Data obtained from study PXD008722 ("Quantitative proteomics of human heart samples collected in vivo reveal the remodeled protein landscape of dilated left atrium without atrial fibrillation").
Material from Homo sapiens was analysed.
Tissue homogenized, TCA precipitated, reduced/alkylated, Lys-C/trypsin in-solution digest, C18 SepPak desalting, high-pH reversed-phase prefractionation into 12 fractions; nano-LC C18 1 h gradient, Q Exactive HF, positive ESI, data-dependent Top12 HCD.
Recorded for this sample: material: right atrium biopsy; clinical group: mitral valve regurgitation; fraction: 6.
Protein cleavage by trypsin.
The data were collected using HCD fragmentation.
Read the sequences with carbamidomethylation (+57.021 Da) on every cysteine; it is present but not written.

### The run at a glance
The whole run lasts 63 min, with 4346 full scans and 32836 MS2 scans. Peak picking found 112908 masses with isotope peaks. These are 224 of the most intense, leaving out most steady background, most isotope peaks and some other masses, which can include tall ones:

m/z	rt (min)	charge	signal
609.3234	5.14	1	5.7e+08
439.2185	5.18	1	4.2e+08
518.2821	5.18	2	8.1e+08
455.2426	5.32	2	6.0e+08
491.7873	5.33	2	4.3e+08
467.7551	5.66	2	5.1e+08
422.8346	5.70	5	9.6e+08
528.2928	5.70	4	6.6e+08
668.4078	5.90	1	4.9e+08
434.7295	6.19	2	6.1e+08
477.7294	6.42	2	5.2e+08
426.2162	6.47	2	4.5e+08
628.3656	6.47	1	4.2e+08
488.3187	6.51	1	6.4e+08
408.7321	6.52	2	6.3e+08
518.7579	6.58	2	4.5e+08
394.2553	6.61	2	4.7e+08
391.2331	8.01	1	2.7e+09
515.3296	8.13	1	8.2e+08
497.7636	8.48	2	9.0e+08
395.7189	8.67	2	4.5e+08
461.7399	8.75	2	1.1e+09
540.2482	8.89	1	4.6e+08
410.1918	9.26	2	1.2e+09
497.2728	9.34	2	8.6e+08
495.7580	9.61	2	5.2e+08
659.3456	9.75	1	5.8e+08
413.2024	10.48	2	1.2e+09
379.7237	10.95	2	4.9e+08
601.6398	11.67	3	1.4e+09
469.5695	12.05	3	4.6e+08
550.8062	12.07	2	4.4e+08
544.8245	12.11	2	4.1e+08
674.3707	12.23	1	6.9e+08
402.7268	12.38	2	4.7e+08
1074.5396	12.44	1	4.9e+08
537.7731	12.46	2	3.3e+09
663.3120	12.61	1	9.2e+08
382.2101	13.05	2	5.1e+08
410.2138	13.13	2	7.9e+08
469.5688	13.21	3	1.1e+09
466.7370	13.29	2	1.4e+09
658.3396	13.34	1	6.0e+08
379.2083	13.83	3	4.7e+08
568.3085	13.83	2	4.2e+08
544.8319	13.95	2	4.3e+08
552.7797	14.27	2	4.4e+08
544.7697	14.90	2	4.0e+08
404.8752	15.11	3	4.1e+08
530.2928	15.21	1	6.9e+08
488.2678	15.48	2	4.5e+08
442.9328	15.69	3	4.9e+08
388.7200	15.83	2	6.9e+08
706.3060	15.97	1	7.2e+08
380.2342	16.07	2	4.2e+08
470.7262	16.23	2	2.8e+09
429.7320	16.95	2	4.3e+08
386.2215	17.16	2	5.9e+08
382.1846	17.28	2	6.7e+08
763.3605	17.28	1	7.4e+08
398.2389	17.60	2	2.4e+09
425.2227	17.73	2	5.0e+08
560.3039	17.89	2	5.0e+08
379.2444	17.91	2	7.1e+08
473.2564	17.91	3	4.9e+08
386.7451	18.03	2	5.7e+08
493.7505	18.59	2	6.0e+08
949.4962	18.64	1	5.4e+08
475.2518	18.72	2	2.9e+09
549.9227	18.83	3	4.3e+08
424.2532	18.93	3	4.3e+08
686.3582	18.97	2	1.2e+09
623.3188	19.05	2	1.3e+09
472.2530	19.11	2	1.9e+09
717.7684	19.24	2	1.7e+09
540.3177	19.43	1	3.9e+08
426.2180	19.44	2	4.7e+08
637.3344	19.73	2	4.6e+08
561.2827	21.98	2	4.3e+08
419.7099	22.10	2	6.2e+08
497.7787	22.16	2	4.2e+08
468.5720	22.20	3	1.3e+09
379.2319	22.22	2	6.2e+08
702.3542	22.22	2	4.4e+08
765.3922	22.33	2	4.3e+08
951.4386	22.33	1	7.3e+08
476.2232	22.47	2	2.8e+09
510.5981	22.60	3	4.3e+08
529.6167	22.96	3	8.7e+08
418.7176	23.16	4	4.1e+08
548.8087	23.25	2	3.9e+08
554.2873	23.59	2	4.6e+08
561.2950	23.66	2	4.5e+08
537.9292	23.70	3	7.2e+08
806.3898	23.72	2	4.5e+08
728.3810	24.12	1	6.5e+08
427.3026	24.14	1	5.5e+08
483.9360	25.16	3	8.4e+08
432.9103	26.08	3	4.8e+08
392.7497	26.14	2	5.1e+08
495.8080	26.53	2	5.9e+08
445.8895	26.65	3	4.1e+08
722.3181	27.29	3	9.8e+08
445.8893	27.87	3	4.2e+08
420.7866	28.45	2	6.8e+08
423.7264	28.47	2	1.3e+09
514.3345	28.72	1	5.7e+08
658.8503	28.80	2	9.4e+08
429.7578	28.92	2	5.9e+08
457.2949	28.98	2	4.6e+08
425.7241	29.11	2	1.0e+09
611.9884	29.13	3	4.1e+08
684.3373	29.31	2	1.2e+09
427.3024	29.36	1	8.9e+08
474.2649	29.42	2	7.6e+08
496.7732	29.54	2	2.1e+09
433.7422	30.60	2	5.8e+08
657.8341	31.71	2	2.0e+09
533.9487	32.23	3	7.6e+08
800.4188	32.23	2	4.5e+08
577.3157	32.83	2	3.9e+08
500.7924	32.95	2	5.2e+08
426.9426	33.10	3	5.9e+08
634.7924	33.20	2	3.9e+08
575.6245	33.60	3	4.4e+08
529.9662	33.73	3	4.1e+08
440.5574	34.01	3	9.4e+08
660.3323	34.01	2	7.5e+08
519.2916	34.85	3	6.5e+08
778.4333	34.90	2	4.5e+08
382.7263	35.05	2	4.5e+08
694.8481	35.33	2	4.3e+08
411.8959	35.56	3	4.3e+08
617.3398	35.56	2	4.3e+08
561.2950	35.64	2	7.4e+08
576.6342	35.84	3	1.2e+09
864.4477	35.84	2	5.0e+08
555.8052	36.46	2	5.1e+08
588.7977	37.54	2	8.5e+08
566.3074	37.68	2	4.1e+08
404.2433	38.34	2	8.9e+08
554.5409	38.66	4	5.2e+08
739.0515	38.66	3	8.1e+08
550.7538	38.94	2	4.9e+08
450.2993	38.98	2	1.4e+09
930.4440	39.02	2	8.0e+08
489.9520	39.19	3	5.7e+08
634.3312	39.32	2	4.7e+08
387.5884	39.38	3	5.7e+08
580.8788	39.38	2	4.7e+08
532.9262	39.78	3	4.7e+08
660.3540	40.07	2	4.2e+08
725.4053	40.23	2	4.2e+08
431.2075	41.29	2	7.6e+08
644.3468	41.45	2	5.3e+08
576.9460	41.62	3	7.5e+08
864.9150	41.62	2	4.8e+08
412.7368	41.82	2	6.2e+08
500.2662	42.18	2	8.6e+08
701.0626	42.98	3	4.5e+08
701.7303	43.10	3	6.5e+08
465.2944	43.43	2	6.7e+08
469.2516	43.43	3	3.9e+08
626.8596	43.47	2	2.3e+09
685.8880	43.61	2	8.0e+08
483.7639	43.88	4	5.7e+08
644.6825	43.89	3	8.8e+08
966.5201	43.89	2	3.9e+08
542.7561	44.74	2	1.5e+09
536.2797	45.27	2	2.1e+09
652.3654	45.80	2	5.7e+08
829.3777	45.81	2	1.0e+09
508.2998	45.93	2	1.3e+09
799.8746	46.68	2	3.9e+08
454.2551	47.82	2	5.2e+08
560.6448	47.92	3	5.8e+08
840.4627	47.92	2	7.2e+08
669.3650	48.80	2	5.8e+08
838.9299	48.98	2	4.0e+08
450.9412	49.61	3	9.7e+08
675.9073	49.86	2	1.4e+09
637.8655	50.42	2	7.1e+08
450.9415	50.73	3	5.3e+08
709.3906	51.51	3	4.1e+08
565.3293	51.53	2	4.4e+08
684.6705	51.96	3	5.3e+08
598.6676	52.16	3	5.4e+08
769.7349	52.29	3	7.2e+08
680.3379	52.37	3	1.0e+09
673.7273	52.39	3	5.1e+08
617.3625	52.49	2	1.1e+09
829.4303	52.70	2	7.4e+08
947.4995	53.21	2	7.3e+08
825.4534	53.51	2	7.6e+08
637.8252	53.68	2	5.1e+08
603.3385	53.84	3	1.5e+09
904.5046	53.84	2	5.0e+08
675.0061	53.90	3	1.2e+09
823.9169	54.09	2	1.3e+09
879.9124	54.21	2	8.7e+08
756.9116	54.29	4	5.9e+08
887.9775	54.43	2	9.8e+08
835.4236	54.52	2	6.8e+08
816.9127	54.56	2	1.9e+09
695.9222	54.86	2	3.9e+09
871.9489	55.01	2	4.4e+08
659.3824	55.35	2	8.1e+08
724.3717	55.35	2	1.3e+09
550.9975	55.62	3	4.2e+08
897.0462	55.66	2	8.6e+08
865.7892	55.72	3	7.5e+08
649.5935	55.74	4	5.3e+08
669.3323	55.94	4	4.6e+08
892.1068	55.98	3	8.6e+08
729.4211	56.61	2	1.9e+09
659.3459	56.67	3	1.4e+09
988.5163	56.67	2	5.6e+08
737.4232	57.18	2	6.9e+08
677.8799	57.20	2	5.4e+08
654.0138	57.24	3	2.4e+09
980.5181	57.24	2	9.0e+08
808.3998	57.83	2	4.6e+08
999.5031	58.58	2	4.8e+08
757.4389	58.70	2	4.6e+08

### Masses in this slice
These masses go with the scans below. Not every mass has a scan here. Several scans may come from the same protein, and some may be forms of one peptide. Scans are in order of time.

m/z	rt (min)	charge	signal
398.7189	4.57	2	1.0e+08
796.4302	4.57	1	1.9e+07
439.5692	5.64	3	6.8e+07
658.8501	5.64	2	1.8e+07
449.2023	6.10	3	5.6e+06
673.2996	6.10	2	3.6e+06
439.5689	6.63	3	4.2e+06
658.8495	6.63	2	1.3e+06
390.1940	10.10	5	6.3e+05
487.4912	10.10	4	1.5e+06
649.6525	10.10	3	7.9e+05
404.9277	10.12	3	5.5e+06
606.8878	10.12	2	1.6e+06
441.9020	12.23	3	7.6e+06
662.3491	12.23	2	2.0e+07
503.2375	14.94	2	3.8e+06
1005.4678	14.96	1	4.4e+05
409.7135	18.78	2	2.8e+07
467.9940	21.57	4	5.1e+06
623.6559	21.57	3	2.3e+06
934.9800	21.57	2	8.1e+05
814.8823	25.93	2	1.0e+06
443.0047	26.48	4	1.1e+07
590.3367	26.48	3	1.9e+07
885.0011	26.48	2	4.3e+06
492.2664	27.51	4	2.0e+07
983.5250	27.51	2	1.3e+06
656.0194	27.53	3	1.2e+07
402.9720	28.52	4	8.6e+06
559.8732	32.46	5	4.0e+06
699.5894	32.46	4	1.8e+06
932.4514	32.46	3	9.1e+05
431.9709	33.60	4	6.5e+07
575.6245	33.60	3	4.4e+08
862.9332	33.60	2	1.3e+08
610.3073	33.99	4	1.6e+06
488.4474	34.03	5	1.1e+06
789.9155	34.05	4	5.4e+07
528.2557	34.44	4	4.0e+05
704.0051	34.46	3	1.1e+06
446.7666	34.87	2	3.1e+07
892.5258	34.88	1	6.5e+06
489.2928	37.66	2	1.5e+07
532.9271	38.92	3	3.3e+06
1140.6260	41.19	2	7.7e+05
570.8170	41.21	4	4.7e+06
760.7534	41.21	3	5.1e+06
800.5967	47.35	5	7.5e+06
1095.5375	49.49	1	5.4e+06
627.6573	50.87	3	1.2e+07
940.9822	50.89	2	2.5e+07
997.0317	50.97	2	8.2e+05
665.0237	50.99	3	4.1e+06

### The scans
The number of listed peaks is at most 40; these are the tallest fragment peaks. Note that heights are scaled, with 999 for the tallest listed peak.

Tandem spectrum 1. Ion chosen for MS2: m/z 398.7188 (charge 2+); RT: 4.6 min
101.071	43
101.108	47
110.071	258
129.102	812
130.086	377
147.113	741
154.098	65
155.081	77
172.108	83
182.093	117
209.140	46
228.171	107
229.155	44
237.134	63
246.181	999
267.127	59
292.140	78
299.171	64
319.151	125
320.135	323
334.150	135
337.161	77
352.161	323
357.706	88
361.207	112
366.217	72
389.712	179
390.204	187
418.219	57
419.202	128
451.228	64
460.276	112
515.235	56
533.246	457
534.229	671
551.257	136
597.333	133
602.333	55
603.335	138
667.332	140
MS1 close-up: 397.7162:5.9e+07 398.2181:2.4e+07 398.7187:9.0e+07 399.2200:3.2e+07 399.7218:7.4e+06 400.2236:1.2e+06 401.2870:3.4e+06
Ion assignments: 101.071 a1; 101.108 immonium K; 110.071 immonium H; 129.102 y1-H2O; 130.086 y1-NH3; 147.113 y1; 172.108 a2; 182.093 b2-H2O; 209.140 internal HV-CO; 228.171 y2-H2O; 229.155 y2-NH3; 237.134 internal HV; 246.181 y2; 267.127 b5-H2O 2+; 299.171 y5 2+; 319.151 b3-H2O; 320.135 b3-NH3; 337.161 b3; 352.161 internal HVD; 361.207 y3; 389.712 precursor-H2O 2+; 390.204 precursor-NH3 2+; 418.219 b4-H2O; 419.202 b4-NH3; 451.228 internal HVDV; 460.276 y4; 533.246 b5-H2O; 534.229 b5-NH3; 551.257 b5; 597.333 y5
Assignment: QAHVDVK
Reliability: very high

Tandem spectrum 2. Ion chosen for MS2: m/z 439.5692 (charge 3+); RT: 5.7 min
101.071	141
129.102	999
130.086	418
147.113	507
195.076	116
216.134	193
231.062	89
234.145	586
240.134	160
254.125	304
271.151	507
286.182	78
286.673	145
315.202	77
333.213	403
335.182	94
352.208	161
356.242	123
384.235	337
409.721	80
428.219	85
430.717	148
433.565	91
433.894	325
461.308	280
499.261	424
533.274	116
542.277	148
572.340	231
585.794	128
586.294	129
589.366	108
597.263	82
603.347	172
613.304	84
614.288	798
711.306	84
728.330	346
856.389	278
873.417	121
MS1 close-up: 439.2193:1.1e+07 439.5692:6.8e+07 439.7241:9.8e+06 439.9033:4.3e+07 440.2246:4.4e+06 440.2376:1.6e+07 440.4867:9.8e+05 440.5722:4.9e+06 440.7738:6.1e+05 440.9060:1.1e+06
Ion assignments: 101.071 immonium Q; 129.102 y1-H2O; 130.086 y1-NH3; 147.113 y1; 216.134 y2-H2O; 231.062 internal N(deam)D; 234.145 y2; 254.125 b2-NH3; 271.151 b2; 286.182 y5-H2O 2+; 286.673 y5-NH3 2+; 315.202 y3-H2O; 333.213 y3; 352.208 y6 2+; 356.242 a3; 384.235 b3; 409.721 y7 2+; 433.565 precursor-H2O 3+; 433.894 precursor-NH3 3+; 461.308 y4; 499.261 b4; 533.274 b9-H2O 2+; 542.277 b9 2+; 572.340 y5-NH3; 585.794 b10 2+; 586.294 a5; 589.366 y5; 597.263 b5-NH3; 614.288 b5; 711.306 b6-NH3; 728.330 b6; 856.389 b7
Assignment: NRIN(deam)DNQKVSK
Reliability: very high

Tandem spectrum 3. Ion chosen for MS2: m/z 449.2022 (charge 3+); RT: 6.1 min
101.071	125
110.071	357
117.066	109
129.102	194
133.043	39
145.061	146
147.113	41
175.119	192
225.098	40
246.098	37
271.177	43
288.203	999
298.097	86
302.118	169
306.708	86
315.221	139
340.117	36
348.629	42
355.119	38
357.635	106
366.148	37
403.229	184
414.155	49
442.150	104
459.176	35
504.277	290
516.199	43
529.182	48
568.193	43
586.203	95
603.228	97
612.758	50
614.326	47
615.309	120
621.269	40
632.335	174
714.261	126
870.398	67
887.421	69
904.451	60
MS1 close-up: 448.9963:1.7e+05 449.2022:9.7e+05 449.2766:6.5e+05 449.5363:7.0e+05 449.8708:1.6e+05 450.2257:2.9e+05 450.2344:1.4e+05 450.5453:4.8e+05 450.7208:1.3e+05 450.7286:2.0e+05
Ion assignments: 101.071 immonium Q; 110.071 immonium H; 117.066 a2; 133.043 immonium C(cam); 145.061 b2; 175.119 y1; 225.098 internal HS; 271.177 y2-NH3; 288.203 y2; 298.097 internal CH; 348.629 b7-H2O 2+; 355.119 internal GCH; 357.635 b7 2+; 403.229 y3; 414.155 a4; 442.150 b4; 504.277 y4; 529.182 b5; 568.193 b6-H2O; 586.203 b6; 614.326 y5-H2O; 615.309 y5-NH3; 621.269 y11-NH3 2+; 632.335 y5; 714.261 b7; 887.421 y8-NH3; 904.451 y8
Assignment: SGCHSGQQTDLR
Reliability: very high

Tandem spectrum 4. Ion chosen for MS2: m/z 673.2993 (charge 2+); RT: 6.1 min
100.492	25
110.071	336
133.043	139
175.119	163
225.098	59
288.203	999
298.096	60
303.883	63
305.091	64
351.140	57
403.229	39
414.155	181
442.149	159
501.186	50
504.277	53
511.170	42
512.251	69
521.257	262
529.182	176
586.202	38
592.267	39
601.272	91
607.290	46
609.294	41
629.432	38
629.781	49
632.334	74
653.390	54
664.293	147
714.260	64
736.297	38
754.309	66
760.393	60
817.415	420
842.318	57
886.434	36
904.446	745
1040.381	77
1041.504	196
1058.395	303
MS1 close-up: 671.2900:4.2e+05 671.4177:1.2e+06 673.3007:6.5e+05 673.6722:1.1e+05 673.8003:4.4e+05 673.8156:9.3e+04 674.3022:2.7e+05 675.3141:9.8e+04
The same neutral mass as scan 3, in a different charge state and at about the same time. The peaks in common include that scan's b6, b7, y1, y2, y3, y4, y5 and y8.
Ion assignments: 110.071 immonium H; 133.043 immonium C(cam); 175.119 y1; 225.098 internal HS; 288.203 y2; 298.096 internal CH; 305.091 b3; 403.229 y3; 414.155 a4; 442.149 b4; 501.186 a5; 504.277 y4; 511.170 b5-H2O; 512.251 y9-H2O 2+; 521.257 y9 2+; 529.182 b5; 586.202 b6; 592.267 y10-H2O 2+; 601.272 y10 2+; 629.781 y11 2+; 632.334 y5; 664.293 precursor-H2O 2+; 714.260 b7; 760.393 y6; 817.415 y7; 842.318 b8; 886.434 y8-H2O; 904.446 y8; 1040.381 b10-H2O; 1041.504 y9; 1058.395 b10
Assignment: SGCHSGQQTDLR
Reliability: very high

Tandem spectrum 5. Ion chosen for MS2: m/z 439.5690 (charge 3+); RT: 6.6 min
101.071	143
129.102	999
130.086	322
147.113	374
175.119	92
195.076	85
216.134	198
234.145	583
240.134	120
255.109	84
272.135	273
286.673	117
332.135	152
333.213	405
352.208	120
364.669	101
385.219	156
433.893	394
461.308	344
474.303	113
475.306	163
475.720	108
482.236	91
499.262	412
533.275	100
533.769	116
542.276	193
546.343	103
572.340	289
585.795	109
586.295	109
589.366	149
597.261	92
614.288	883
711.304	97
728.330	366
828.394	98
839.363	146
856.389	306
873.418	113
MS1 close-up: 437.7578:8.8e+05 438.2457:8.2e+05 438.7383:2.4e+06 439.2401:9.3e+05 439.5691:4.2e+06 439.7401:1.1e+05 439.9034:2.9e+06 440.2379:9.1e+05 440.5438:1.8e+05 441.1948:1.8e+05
The same precursor as scan 2. A modification may sit on another residue here, which would move the fragments between the two sites. Shared peaks include scan 2's b9 2+, b10 2+, y1, y2, y3, y4, y5 and y6 2+.
Ion assignments: 101.071 immonium Q; 129.102 y1-H2O; 130.086 y1-NH3; 147.113 y1; 216.134 y2-H2O; 234.145 y2; 255.109 b2-NH3; 272.135 b2; 286.673 y5-NH3 2+; 333.213 y3; 352.208 y6 2+; 364.669 b6 2+; 385.219 b3; 433.893 precursor-NH3 3+; 461.308 y4; 482.236 b4-NH3; 499.262 b4; 533.275 b9-H2O 2+; 533.769 b9-NH3 2+; 542.276 b9 2+; 572.340 y5-NH3; 585.795 b10 2+; 586.295 a5; 589.366 y5; 597.261 b5-NH3; 614.288 b5; 711.304 b6-NH3; 728.330 b6; 828.394 a7; 839.363 b7-NH3; 856.389 b7
Assignment: N(deam)RINDNQKVSK
Reliability: very high

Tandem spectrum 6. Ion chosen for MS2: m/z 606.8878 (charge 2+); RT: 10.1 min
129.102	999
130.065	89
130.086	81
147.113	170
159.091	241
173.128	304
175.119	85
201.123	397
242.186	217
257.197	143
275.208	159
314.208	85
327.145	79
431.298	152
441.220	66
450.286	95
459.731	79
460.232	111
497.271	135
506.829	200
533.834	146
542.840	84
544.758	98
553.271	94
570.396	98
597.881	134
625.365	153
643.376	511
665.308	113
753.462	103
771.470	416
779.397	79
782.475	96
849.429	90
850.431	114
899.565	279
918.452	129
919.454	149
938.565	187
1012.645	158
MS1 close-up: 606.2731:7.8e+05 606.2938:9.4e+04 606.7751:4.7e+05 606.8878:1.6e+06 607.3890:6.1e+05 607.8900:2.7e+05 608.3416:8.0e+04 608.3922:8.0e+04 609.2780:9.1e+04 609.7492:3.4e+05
Ion assignments: 129.102 y1-H2O; 130.086 y1-NH3; 147.113 y1; 173.128 a2; 201.123 b2; 242.186 internal LK; 257.197 y2-H2O; 275.208 y2; 314.208 b3; 431.298 y4; 450.286 y8 2+; 497.271 internal PDGVK; 506.829 y9 2+; 533.834 b10 2+; 570.396 b5; 597.881 precursor-H2O 2+; 625.365 y6-H2O; 643.376 y6; 753.462 y7-H2O; 771.470 y7; 782.475 b7; 899.565 y8; 938.565 b9; 1012.645 y9
Assignment: SLLKKPDGVKK
Reliability: very high

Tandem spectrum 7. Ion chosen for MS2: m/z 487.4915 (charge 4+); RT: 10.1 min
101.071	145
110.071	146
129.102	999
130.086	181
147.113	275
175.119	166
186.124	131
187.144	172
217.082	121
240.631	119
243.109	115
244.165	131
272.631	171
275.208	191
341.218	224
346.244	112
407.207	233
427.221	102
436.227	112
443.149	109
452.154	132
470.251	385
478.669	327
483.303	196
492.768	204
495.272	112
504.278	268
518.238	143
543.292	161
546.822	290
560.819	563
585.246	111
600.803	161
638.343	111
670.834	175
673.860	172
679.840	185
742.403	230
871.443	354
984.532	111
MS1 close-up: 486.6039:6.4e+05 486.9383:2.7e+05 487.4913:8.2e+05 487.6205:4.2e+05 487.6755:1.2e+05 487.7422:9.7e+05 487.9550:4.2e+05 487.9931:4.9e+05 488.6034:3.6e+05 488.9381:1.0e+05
Ion assignments: 101.071 immonium Q; 110.071 immonium H; 129.102 y1-H2O; 130.086 y1-NH3; 147.113 y1; 186.124 b2; 275.208 y2; 346.244 y3; 427.221 y7-H2O 2+; 436.227 y7 2+; 483.303 y4; 492.768 y8 2+; 518.238 b5; 543.292 y9 2+; 600.803 y10 2+; 670.834 y12-H2O 2+; 679.840 y12 2+; 742.403 y6; 871.443 y7; 984.532 y8
Assignment: GKGM(ox)QAGTDTLEMQHAKK
Reliability: very high

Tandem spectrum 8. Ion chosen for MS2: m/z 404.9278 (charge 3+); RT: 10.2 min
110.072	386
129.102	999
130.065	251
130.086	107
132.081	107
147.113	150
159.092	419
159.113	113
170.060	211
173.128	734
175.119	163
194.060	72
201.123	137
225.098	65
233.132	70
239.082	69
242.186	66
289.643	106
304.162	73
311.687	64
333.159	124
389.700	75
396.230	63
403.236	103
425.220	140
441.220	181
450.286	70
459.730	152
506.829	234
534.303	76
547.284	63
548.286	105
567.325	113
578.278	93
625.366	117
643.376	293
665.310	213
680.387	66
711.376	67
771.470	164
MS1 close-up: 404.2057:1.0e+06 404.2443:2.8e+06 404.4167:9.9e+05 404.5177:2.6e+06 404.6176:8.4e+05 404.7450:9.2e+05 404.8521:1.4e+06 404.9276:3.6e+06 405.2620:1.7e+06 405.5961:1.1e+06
The same neutral mass as scan 6, at another charge and at about the same time. Recurring here: scan 6's b2, y1, y6, y7, y8 2+ and y9 2+.
Ion assignments: 129.102 y1-H2O; 130.086 y1-NH3; 147.113 y1; 173.128 a2; 201.123 b2; 450.286 y8 2+; 506.829 y9 2+; 625.366 y6-H2O; 643.376 y6; 771.470 y7
Assignment: SLLKKPDGVKK
Reliability: very high

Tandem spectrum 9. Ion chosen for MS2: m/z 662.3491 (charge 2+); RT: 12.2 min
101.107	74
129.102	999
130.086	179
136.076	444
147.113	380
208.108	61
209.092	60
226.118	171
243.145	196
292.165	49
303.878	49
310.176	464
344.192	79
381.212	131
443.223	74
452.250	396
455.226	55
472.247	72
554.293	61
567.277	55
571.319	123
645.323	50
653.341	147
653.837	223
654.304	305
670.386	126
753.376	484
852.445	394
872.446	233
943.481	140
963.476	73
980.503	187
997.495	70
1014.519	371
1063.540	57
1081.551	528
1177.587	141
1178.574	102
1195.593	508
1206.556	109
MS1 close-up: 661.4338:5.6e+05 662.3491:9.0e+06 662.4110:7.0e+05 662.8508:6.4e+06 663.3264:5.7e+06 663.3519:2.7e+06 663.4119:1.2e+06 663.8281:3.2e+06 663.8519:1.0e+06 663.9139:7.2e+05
Ion assignments: 101.107 a1; 129.102 y1-H2O; 130.086 y1-NH3; 136.076 immonium Y; 147.113 y1; 226.118 b2-NH3; 243.145 b2; 292.165 y2-H2O; 310.176 y2; 344.192 b3; 381.212 y3; 443.223 internal NTQV; 452.250 y4; 455.226 b4-NH3; 472.247 b4; 554.293 b5-NH3; 567.277 y5; 571.319 b5; 653.341 precursor-H2O 2+; 653.837 precursor-NH3 2+; 654.304 y6; 670.386 b6; 753.376 y7; 852.445 y8; 872.446 b8; 943.481 b9; 963.476 y9-NH3; 980.503 y9; 997.495 b10-NH3; 1014.519 b10; 1063.540 y10-H2O; 1081.551 y10; 1177.587 b11; 1178.574 y11-NH3; 1195.593 y11
Assignment: KNTQVVSDAAYK
Reliability: very high

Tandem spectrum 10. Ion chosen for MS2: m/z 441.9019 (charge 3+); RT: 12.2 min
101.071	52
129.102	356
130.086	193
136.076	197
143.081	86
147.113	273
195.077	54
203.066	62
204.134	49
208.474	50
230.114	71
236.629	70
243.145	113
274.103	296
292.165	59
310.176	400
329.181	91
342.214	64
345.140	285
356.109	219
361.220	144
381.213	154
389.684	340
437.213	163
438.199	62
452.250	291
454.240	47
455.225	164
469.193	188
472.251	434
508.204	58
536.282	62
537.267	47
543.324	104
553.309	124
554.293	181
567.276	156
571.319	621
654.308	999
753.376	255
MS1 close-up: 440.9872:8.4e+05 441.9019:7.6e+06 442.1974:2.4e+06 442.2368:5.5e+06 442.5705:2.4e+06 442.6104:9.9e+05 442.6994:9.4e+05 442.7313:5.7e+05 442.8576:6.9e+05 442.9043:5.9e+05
The same neutral mass as scan 9, at another charge and at about the same time. The peaks in common include that scan's b5, y1, y2, y3, y4, y5, y6 and y7.
Ion assignments: 101.071 immonium Q; 129.102 y1-H2O; 130.086 y1-NH3; 136.076 immonium Y; 143.081 internal AA; 147.113 y1; 203.066 internal SD; 230.114 internal TQ; 236.629 b4 2+; 243.145 b2; 274.103 internal SDA; 292.165 y2-H2O; 310.176 y2; 329.181 internal TQV; 345.140 internal SDAA; 381.213 y3; 452.250 y4; 454.240 b4-H2O; 455.225 b4-NH3; 472.251 b4; 543.324 a5; 553.309 b5-H2O; 554.293 b5-NH3; 567.276 y5; 571.319 b5; 654.308 y6; 753.376 y7
Assignment: KNTQVVSDAAYK
Reliability: very high

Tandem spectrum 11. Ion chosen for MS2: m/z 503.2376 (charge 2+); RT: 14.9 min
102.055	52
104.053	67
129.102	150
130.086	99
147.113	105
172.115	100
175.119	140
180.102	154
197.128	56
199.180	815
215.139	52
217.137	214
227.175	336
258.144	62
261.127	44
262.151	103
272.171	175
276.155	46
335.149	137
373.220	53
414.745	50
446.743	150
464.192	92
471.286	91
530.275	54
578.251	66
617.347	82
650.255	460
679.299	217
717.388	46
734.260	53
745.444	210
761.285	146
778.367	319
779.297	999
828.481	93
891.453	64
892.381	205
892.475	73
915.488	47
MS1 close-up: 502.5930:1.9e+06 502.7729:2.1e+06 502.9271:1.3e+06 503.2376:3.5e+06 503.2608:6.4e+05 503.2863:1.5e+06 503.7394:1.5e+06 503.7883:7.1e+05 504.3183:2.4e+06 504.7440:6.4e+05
Ion assignments: 102.055 immonium E; 175.119 y1; 199.180 a2; 227.175 b2; 335.149 y2; 464.192 y3; 650.255 y5; 761.285 y6-H2O; 779.297 y6; 892.381 y7
Assignment: LLEGEECR
Reliability: very high

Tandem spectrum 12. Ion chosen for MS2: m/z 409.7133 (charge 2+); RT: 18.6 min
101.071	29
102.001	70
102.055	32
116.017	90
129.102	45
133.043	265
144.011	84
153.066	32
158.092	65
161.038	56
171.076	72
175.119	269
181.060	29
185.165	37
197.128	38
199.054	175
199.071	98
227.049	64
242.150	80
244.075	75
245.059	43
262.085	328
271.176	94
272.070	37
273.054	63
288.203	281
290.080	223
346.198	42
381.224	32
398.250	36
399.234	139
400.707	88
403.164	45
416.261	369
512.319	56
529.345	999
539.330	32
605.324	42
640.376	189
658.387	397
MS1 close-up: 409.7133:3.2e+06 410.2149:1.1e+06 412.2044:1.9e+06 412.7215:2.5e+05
Ion assignments: 101.071 immonium Q; 102.055 a1; 158.092 y1-NH3; 175.119 y1; 271.176 y2-NH3; 288.203 y2; 398.250 y3-H2O; 399.234 y3-NH3; 400.707 precursor-H2O 2+; 403.164 b4; 416.261 y3
Assignment: EMAAQLR
Reliability: moderate

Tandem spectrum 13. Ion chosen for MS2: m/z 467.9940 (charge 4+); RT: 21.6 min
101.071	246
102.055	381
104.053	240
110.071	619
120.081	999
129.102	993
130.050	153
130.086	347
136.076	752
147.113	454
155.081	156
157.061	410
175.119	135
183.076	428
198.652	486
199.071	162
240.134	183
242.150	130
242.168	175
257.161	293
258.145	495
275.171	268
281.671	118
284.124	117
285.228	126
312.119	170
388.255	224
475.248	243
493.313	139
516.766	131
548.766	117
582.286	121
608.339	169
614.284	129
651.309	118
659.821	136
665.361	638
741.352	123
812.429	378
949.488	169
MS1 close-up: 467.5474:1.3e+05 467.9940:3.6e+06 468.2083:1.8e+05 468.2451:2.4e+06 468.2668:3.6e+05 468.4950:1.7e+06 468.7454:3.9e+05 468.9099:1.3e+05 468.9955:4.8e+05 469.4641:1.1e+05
Ion assignments: 101.071 immonium Q; 104.053 immonium M; 110.071 immonium H; 120.081 immonium F; 129.102 b2 2+; 130.086 y1-NH3; 136.076 immonium Y; 147.113 y1; 242.150 internal IQ; 257.161 y2-H2O; 258.145 y2-NH3; 275.171 y2; 388.255 y3; 475.248 y8 2+; 516.766 y9-CH4SO 2+; 548.766 y9 2+; 582.286 y10-CH4SO 2+; 608.339 y5; 614.284 y10 2+; 651.309 b12-NH3 2+; 659.821 b12 2+; 665.361 y6; 741.352 b13 2+; 812.429 y7; 949.488 y8
Assignment: KKALSNMM(ox)HFGGYIQK
Reliability: high
Also possible: KKALSNM(ox)MHFGGYIQK [very low]

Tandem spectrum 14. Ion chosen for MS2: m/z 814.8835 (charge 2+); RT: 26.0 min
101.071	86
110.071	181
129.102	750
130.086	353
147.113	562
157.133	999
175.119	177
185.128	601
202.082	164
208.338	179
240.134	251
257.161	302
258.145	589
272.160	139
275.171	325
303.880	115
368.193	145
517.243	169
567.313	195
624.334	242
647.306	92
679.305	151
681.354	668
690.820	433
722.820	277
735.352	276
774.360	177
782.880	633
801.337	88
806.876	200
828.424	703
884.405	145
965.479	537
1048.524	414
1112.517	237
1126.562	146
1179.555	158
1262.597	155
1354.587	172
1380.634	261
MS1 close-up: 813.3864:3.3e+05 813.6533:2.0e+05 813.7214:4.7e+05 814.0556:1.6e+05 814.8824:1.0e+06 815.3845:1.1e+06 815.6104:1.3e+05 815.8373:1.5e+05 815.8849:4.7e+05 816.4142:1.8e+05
Ion assignments: none
Assignment: unidentified

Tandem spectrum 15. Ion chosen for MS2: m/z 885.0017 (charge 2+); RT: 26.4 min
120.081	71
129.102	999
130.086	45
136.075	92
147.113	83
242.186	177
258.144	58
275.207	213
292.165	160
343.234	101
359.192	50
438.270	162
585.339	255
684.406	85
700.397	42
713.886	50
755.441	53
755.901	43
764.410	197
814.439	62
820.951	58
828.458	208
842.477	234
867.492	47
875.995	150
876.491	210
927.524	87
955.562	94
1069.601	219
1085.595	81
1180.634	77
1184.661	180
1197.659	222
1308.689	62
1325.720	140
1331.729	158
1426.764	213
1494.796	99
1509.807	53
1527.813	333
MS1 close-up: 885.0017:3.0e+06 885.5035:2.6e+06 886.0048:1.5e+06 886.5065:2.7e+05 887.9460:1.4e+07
Ion assignments: 120.081 immonium F; 129.102 y1-H2O; 130.086 y1-NH3; 136.075 immonium Y; 147.113 y1; 242.186 b2; 258.144 internal SAV; 275.207 y2; 292.165 internal YK; 343.234 b3; 438.270 y3; 585.339 y4; 684.406 y5; 700.397 b6; 713.886 y12 2+; 755.441 y6; 755.901 y13-NH3 2+; 764.410 y13 2+; 814.439 b7; 828.458 y14 2+; 842.477 y7; 875.995 precursor-H2O 2+; 876.491 precursor-NH3 2+; 927.524 b8; 955.562 y8; 1069.601 y9; 1085.595 b10; 1180.634 y10-NH3; 1184.661 b11; 1197.659 y10; 1308.689 y11-NH3; 1325.720 y11; 1331.729 b12; 1426.764 y12; 1494.796 b13; 1509.807 y13-H2O; 1527.813 y13
Assignment: IKTTQQNISAVFYKK
Reliability: very high

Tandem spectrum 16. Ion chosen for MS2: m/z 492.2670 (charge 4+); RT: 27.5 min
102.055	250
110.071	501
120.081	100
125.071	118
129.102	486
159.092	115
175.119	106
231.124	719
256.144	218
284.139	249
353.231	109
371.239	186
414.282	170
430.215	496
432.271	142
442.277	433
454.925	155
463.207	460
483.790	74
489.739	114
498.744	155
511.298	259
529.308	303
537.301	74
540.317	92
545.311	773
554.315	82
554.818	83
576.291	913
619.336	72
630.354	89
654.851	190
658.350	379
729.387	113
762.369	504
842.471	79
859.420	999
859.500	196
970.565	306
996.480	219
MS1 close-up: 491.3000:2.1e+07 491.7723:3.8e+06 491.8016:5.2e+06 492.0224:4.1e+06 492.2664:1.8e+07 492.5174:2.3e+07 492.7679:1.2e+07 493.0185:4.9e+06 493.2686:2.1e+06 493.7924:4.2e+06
Ion assignments: 102.055 immonium E; 110.071 immonium H; 159.092 immonium W; 175.119 y1; 256.144 internal PW-CO; 284.139 internal PW; 353.231 b3-H2O; 371.239 b3; 414.282 a4; 430.215 y6 2+; 442.277 b4; 463.207 y3; 498.744 y7 2+; 511.298 b5-H2O; 529.308 b5; 545.311 b10-H2O 2+; 554.315 b10 2+; 554.818 b10 2+ M+1; 576.291 y4; 619.336 y9 2+; 630.354 a6; 654.851 y10 2+; 658.350 b6; 729.387 b7; 762.369 y5; 842.471 b8; 859.420 y6; 970.565 b9; 996.480 y7
Assignment: RITASEALKHPWICQR
Reliability: very high

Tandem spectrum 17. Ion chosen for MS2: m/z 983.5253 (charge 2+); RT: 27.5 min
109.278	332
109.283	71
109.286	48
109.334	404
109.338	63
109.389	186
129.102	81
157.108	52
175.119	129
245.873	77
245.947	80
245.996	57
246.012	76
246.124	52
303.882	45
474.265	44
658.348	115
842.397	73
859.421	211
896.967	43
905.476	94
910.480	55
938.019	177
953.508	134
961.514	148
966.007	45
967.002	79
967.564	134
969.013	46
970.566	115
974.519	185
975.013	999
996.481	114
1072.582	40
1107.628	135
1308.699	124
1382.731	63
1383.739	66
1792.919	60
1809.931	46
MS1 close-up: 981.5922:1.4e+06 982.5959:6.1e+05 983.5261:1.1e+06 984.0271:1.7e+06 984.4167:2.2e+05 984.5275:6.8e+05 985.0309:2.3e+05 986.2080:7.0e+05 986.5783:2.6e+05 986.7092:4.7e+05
Same neutral mass as scan 16, at another charge and at about the same time. The peaks in common include that scan's b6, b9, y1, y6 and y7.
Ion assignments: 157.108 y1-H2O; 175.119 y1; 658.348 b6; 842.397 y6-NH3; 859.421 y6; 896.967 y15-NH3 2+; 905.476 y15 2+; 970.566 b9; 974.519 precursor-H2O 2+; 975.013 precursor-NH3 2+; 996.481 y7; 1107.628 b10; 1308.699 y10; 1792.919 y15-NH3; 1809.931 y15
Assignment: RITASEALKHPWICQR
Reliability: high

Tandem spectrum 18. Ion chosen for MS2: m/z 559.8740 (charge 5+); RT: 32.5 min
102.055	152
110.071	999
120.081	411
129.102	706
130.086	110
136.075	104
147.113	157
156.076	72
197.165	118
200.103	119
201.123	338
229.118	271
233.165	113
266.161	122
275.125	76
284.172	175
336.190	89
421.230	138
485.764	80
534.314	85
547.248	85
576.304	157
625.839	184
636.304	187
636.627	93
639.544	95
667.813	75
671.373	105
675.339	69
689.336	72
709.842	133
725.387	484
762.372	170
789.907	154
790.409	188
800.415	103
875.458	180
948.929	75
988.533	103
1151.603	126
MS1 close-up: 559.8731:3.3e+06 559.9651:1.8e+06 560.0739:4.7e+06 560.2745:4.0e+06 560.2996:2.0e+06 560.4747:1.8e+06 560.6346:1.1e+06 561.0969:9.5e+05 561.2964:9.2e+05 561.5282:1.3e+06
Ion assignments: 102.055 immonium E; 110.071 immonium H; 120.081 immonium F; 129.102 y1-H2O; 130.086 y1-NH3; 136.075 immonium Y; 147.113 y1; 266.161 y2-H2O; 275.125 internal HH; 284.172 y2; 336.190 y5 2+; 421.230 y3; 485.764 y8 2+; 534.314 y4; 636.304 y11 2+; 671.373 y5; 689.336 b11 2+; 709.842 y12 2+; 800.415 y6; 948.929 b16 2+
Assignment: KLFEENKGMYHFDADAVEHLHHK
Reliability: very high
Looks chimeric with: VEAQVYILSKEEGGR (3+), giving 229.118 b2; 547.248 y5; 675.339 y6; 762.372 y7; 875.458 y8; 1151.603 y10

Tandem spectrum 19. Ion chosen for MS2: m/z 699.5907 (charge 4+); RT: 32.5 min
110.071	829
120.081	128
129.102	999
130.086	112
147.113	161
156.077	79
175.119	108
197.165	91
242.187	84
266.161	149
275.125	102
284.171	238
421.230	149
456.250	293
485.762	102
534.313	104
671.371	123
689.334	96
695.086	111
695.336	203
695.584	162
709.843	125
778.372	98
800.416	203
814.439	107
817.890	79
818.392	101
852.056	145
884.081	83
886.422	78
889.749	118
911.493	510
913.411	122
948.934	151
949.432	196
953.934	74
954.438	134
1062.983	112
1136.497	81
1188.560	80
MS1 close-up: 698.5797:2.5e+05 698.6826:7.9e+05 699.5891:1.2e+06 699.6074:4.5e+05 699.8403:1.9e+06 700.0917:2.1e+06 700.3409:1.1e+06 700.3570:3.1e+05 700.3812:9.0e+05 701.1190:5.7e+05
Same neutral mass as scan 18, in a different charge state and at about the same time. Recurring here: that scan's y1, y2, y3, y4, y5, y6, y8 2+ and y12 2+.
Ion assignments: 110.071 immonium H; 120.081 immonium F; 129.102 y1-H2O; 130.086 y1-NH3; 147.113 y1; 242.187 b2; 266.161 y2-H2O; 275.125 internal HH; 284.171 y2; 421.230 y3; 485.762 y8 2+; 534.313 y4; 671.371 y5; 689.334 b11 2+; 695.086 precursor-H2O 4+; 695.336 precursor-NH3 4+; 695.584 precursor-NH3 4+ M+1; 709.843 y12 2+; 778.372 y13 2+; 800.416 y6; 852.056 y21 3+; 889.749 y22 3+; 913.411 b15 2+; 948.934 b16 2+; 949.432 b16 2+ M+1; 953.934 y16 2+; 954.438 y16 2+ M+1; 1062.983 b18 2+
Assignment: KLFEENKGMYHFDADAVEHLHHK
Reliability: very high

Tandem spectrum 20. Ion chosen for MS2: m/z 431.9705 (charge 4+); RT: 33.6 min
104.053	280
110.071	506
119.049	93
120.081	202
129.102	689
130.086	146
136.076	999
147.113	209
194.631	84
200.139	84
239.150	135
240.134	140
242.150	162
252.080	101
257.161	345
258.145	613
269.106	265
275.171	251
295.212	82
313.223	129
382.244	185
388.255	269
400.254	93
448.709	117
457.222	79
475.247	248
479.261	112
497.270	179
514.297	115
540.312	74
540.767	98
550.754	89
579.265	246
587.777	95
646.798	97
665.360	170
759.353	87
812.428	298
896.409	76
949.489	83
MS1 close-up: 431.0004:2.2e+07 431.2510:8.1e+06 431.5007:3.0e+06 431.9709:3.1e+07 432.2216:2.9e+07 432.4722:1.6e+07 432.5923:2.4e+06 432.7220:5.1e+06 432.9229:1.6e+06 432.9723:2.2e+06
Compared with scan 13, the neutral mass is about 144.09 Da lighter. The peaks in common include that scan's y1, y2, y3, y6, y7, y8 and y8 2+. Moved by the same mass, divided by the ion's charge: scan 13's b12 2+ to 587.777 (b11 2+ here).
Ion assignments: 104.053 immonium M; 110.071 immonium H; 120.081 immonium F; 129.102 y1-H2O; 130.086 y1-NH3; 136.076 immonium Y; 147.113 y1; 194.631 y3 2+; 200.139 b2; 242.150 internal IQ; 257.161 y2-H2O; 258.145 y2-NH3; 269.106 internal MH; 275.171 y2; 295.212 b3-H2O; 313.223 b3; 382.244 b4-H2O; 388.255 y3; 400.254 b4; 448.709 b8-NH3 2+; 457.222 b8 2+; 475.247 y8 2+; 497.270 b5-NH3; 514.297 b5; 540.767 y9 2+; 550.754 b10-NH3 2+; 579.265 b11-NH3 2+; 587.777 b11 2+; 665.360 y6; 759.353 b7-NH3; 812.428 y7; 896.409 b8-NH3; 949.489 y8
Assignment: KALSNMMHFGGYIQK
Reliability: very high

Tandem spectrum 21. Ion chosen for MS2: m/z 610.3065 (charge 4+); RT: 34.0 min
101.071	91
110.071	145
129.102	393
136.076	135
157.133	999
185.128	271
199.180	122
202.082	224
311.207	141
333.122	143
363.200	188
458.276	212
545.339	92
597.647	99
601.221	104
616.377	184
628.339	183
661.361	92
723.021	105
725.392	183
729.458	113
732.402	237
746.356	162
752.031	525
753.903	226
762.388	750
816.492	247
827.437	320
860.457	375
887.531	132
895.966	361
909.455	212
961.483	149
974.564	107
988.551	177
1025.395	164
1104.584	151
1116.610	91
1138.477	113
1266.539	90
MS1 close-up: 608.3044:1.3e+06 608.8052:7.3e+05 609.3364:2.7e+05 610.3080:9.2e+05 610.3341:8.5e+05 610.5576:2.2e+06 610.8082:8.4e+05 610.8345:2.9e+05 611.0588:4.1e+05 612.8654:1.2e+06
Ion assignments: 101.071 immonium Q; 110.071 immonium H; 129.102 y1-H2O; 136.076 immonium Y; 157.133 a2; 185.128 b2; 202.082 internal SN; 333.122 internal SNM; 597.647 y15 3+; 661.361 y5; 723.021 y18 3+; 725.392 y12 2+; 732.402 y6; 752.031 y19 3+; 753.903 y13 2+; 827.437 y14 2+; 860.457 y7; 895.966 y15 2+; 961.483 y16 2+; 988.551 y8; 1116.610 y9
Assignment: ALSNMMHFGGYIQKQAQTERK
Reliability: very high
Looks chimeric with: SGTSASLAISGLR (2+), giving 545.339 y5; 616.377 y6; 729.458 y7; 816.492 y8; 887.531 y9; 974.564 y10

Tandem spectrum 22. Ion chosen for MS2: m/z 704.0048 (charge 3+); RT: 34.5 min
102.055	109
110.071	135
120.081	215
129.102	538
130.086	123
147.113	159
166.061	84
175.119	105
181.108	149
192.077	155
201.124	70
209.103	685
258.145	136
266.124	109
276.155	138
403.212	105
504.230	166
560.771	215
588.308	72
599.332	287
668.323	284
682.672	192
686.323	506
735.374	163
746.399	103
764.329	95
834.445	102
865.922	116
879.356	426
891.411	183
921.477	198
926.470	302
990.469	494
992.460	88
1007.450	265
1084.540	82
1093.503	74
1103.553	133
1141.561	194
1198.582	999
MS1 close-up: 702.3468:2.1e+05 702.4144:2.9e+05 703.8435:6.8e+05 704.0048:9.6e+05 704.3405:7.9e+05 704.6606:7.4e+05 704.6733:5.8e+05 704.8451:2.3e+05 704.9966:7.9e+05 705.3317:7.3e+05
Ion assignments: 102.055 immonium E; 120.081 immonium F; 129.102 y1-H2O; 130.086 y1-NH3; 147.113 y1; 258.145 y2-H2O; 276.155 y2; 403.212 b3; 504.230 y8 2+; 560.771 y9 2+; 599.332 b5; 682.672 precursor-CH4SO 3+; 746.399 b6; 764.329 y6; 879.356 y7; 926.470 b8-CH4SO; 990.469 b8; 1007.450 y8; 1103.553 b9
Assignment: M(ox)RVPVFEDIKDETEEEK
Reliability: very high

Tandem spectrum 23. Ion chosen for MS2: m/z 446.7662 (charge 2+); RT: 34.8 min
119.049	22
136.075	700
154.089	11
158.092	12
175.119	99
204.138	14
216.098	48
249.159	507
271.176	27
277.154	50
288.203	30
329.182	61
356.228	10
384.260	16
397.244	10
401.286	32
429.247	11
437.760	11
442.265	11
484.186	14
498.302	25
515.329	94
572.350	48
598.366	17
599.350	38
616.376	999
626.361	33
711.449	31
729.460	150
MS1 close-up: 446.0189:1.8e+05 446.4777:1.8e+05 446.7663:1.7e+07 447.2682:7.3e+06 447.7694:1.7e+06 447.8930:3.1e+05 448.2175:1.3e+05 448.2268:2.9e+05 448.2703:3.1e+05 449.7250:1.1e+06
Ion assignments: 136.075 immonium Y; 158.092 y1-NH3; 175.119 y1; 216.098 internal TN; 249.159 a2; 271.176 y2-NH3; 277.154 b2; 288.203 y2; 329.182 internal ITN; 356.228 y6-H2O 2+; 384.260 y3-NH3; 401.286 y3; 437.760 precursor-H2O 2+; 442.265 internal ITNL; 498.302 y4-NH3; 515.329 y4; 598.366 y5-H2O; 599.350 y5-NH3; 616.376 y5; 711.449 y6-H2O; 729.460 y6
Assignment: YITNLLR
Reliability: very high

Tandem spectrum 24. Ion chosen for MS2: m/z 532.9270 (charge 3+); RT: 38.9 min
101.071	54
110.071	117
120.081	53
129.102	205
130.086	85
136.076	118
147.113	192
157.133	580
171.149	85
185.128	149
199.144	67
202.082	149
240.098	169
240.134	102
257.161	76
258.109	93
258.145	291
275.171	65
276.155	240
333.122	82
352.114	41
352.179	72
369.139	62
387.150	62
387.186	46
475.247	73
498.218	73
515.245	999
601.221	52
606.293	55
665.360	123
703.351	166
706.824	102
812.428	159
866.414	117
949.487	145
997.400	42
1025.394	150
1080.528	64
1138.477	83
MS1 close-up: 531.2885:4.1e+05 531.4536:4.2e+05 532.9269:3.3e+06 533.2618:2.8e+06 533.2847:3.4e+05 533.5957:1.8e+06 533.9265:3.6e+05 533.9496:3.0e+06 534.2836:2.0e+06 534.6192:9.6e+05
Relative to scan 20, the neutral mass is about 128.09 Da lighter. Recurring here: that scan's y1, y2, y6, y7, y8 and y8 2+. Shifted by that mass: scan 20's b3 to 185.128 (b2 here).
Ion assignments: 101.071 immonium Q; 110.071 immonium H; 120.081 immonium F; 129.102 y1-H2O; 130.086 y1-NH3; 136.076 immonium Y; 147.113 y1; 157.133 a2; 185.128 b2; 202.082 internal SN; 257.161 y2-H2O; 258.145 y2-NH3; 275.171 y2; 333.122 internal SNM; 475.247 y8 2+; 606.293 y10 2+; 665.360 y6; 706.824 y12 2+; 812.428 y7; 949.487 y8; 1080.528 y9
Assignment: ALSNMMHFGGYIQK
Reliability: very high

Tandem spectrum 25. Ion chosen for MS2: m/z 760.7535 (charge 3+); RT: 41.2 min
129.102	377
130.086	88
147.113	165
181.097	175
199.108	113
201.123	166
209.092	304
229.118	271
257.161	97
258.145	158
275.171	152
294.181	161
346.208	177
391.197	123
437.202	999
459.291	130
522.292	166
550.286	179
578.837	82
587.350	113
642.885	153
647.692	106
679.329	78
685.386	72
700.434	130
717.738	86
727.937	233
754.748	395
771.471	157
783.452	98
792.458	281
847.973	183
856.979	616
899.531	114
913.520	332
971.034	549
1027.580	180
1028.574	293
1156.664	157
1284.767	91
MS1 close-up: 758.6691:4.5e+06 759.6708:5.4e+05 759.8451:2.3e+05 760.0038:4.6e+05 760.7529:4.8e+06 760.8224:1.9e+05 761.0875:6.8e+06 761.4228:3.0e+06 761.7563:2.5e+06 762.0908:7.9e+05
Ion assignments: 129.102 y1-H2O; 130.086 y1-NH3; 147.113 y1; 199.108 a2; 201.123 internal ID-CO; 209.092 b2-H2O; 229.118 internal ID; 257.161 y2-H2O; 258.145 y2-NH3; 275.171 y2; 294.181 y5 2+; 346.208 y3; 437.202 b4-H2O; 459.291 y4; 550.286 b5-H2O; 578.837 y10 2+; 587.350 y5; 642.885 y11 2+; 647.692 y17 3+; 679.329 b6-H2O; 685.386 y18 3+; 700.434 y6; 717.738 y19 3+; 727.937 y13 2+; 754.748 precursor-H2O 3+; 771.471 y7; 783.452 y14-H2O 2+; 792.458 y14 2+; 847.973 y15-H2O 2+; 856.979 y15 2+; 899.531 y8; 913.520 y16 2+; 971.034 y17 2+; 1027.580 y18 2+; 1028.574 y9; 1156.664 y10; 1284.767 y11
Assignment: EPIDIEEGIKKEQALQLAQK
Reliability: very high

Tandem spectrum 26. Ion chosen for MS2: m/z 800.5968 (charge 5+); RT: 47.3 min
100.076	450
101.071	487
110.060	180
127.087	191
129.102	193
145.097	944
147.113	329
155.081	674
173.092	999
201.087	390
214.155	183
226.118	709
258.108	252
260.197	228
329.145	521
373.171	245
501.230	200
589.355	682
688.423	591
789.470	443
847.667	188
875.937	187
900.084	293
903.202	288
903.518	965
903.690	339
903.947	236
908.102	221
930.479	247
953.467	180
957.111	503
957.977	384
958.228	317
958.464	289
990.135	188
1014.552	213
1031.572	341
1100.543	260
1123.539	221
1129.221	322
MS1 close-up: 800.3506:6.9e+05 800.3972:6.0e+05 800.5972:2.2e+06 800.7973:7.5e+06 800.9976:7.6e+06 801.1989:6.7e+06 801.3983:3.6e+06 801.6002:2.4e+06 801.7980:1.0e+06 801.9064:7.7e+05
Ion assignments: 101.071 immonium Q; 129.102 y1-H2O; 145.097 a2; 147.113 y1; 155.081 b2-H2O; 173.092 b2; 201.087 internal AE; 226.118 b3-H2O; 258.108 internal EQ; 260.197 y2; 329.145 internal AEQ; 373.171 b4; 501.230 b5; 589.355 y5; 688.423 y6; 789.470 y7; 903.518 y8; 908.102 b25 3+; 930.479 y16 2+; 957.111 b26 3+; 990.135 b27 3+; 1014.552 y9-NH3; 1031.572 y9; 1129.221 y30 3+
Assignment: ATAEQISSQTGNKVHAIQCDVRDPDM(ox)VQNTVSELIK
Reliability: high

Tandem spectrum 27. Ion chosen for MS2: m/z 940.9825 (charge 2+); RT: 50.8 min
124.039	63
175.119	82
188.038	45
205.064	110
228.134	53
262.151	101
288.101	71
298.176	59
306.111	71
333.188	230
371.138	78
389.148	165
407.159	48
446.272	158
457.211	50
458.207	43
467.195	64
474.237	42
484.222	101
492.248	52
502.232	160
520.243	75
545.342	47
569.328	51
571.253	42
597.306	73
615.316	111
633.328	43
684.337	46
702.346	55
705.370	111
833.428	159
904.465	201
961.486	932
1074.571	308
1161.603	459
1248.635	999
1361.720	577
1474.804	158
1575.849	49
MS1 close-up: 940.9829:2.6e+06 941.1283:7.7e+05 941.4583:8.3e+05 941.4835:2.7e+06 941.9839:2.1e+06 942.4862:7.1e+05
Ion assignments: 175.119 y1; 205.064 b2; 262.151 y2; 288.101 b3-H2O; 306.111 b3; 333.188 y3; 389.148 b4-H2O; 407.159 b4; 446.272 y4; 492.248 a5; 502.232 b5-H2O; 520.243 b5; 545.342 y5; 569.328 b6-CH4SO; 615.316 b6-H2O; 633.328 b6; 702.346 b7-H2O; 705.370 y6; 833.428 y7; 904.465 y8; 961.486 y9; 1074.571 y10; 1161.603 y11; 1248.635 y12; 1361.720 y13; 1474.804 y14; 1575.849 y15
Assignment: GM(ox)TTLLSSLGAQCVIASR
Reliability: very high

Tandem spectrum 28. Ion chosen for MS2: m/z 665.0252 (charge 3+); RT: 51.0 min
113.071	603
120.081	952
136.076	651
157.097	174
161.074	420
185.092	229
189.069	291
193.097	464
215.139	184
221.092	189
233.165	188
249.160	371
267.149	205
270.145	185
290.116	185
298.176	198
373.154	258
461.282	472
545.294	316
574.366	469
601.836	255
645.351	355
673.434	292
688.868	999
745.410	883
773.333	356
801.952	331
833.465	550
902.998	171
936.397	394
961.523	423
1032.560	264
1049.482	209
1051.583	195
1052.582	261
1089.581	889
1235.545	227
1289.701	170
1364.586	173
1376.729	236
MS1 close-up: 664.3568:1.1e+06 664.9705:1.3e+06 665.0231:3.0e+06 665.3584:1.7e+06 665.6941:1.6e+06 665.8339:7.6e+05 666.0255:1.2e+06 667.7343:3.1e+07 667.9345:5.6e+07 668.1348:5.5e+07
Ion assignments: 161.074 a2; 189.069 b2; 215.139 internal TL; 290.116 b3; 373.154 b4-H2O; 461.282 y4; 545.294 y10 2+; 574.366 y5; 601.836 y11 2+; 645.351 y12 2+; 673.434 y6; 688.868 y13 2+; 745.410 y14 2+; 801.952 y15 2+; 833.465 y7; 902.998 y17 2+; 961.523 y8; 1089.581 y10; 1289.701 y12; 1376.729 y13
Assignment: GMTTLLSSLGAQCVIASRK
Reliability: very high

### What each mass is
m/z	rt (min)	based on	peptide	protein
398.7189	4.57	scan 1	QAHVDVK	SUCLA2
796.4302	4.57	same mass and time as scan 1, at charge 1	QAHVDVK	SUCLA2
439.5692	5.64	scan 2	NRIN(deam)DNQKVSK	TNNT2
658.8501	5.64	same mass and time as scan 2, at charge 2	NRIN(deam)DNQKVSK	TNNT2
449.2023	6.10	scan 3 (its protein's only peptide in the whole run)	SGCHSGQQTDLR	SH3RF2 (rests on one peptide)
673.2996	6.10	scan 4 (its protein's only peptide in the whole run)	SGCHSGQQTDLR	SH3RF2 (rests on one peptide)
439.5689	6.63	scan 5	N(deam)RINDNQKVSK	TNNT2
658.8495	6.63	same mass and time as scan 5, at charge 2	N(deam)RINDNQKVSK	TNNT2
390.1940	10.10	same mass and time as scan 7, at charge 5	GKGM(ox)QAGTDTLEMQHAKK	NEBL
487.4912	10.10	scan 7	GKGM(ox)QAGTDTLEMQHAKK	NEBL
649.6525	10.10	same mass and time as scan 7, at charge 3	GKGM(ox)QAGTDTLEMQHAKK	NEBL
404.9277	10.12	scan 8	SLLKKPDGVKK	a variant or close relative of CAMK2D
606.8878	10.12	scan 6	SLLKKPDGVKK	a variant or close relative of CAMK2D
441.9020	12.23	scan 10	KNTQVVSDAAYK	NEBL
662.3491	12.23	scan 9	KNTQVVSDAAYK	NEBL
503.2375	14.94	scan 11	LLEGEECR	NEFH (or a close relative)
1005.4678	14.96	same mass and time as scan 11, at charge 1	LLEGEECR	NEFH (or a close relative)
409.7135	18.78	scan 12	EMAAQLR (uncertain)	NEFH (or a close relative), if the peptide is right
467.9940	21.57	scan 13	KKALSNMM(ox)HFGGYIQK (site uncertain)	TNNT2
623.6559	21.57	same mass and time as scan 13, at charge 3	KKALSNMM(ox)HFGGYIQK (site uncertain)	TNNT2
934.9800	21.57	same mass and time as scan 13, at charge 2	KKALSNMM(ox)HFGGYIQK (site uncertain)	TNNT2
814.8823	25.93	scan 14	unassigned	-
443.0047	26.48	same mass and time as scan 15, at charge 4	IKTTQQNISAVFYKK	NEBL
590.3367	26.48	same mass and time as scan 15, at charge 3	IKTTQQNISAVFYKK	NEBL
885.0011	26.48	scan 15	IKTTQQNISAVFYKK	NEBL
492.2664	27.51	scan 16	RITASEALKHPWICQR	CAMK2D
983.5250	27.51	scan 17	RITASEALKHPWICQR	CAMK2D
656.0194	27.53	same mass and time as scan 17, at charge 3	RITASEALKHPWICQR	CAMK2D
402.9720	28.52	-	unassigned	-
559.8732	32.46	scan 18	KLFEENKGMYHFDADAVEHLHHK	NEBL
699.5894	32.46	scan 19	KLFEENKGMYHFDADAVEHLHHK	NEBL
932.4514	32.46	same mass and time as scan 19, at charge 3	KLFEENKGMYHFDADAVEHLHHK	NEBL
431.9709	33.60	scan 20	KALSNMMHFGGYIQK	TNNT2
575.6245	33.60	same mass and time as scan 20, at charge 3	KALSNMMHFGGYIQK	TNNT2
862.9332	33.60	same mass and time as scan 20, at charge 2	KALSNMMHFGGYIQK	TNNT2
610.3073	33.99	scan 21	ALSNMMHFGGYIQKQAQTERK	TNNT2
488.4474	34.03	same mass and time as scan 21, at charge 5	ALSNMMHFGGYIQKQAQTERK	TNNT2
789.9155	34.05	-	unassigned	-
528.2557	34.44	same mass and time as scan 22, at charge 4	M(ox)RVPVFEDIKDETEEEK	NEBL
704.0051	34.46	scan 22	M(ox)RVPVFEDIKDETEEEK	NEBL
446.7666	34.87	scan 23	YITNLLR	NEBL
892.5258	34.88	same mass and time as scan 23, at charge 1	YITNLLR	NEBL
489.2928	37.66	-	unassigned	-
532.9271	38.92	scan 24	ALSNMMHFGGYIQK	TNNT2
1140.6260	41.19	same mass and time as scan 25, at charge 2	EPIDIEEGIKKEQALQLAQK	SUCLA2
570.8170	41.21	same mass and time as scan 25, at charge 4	EPIDIEEGIKKEQALQLAQK	SUCLA2
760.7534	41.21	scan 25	EPIDIEEGIKKEQALQLAQK	SUCLA2
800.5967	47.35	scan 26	ATAEQISSQTGNKVHAIQCDVRDPDM(ox)VQNTVSELIK	DECR1
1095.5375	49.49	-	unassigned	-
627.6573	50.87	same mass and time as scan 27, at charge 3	GM(ox)TTLLSSLGAQCVIASR	DECR1
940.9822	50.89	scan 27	GM(ox)TTLLSSLGAQCVIASR	DECR1
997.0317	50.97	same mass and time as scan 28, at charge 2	GMTTLLSSLGAQCVIASRK	DECR1
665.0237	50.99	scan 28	GMTTLLSSLGAQCVIASRK	DECR1

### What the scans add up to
- Scans 1 and 25: 2 peptides of Succinate--CoA ligase [ADP-forming] subunit beta, mitochondrial (SUCLA2, Q9P2R7). These scans cover residues 206-225 and 452-458 of its 463 residues.
- Scans 2, 5, 13, 20, 21 and 24: 5 peptides of Troponin T, cardiac muscle (TNNT2, P45379). These scans cover residues 185-207 and 276-286 of its 298 residues.
- Scans 6, 8, 16 and 17: 2 peptides of Calcium/calmodulin-dependent protein kinase type II subunit delta (CAMK2D, Q13557) or of its close relatives.
- Scans 7, 9, 10, 15, 18, 19, 22 and 23: 6 peptides of Nebulette (NEBL, O76041). These scans cover residues 1-17, 306-328, 402-408, 459-476, 583-597 and 811-822 of its 1014 residues.
- Scans 26, 27 and 28: 3 peptides of 2,4-dienoyl-CoA reductase [(3E)-enoyl-CoA-producing], mitochondrial (DECR1, Q16698). These scans cover residues 74-92 and 98-133 of its 335 residues.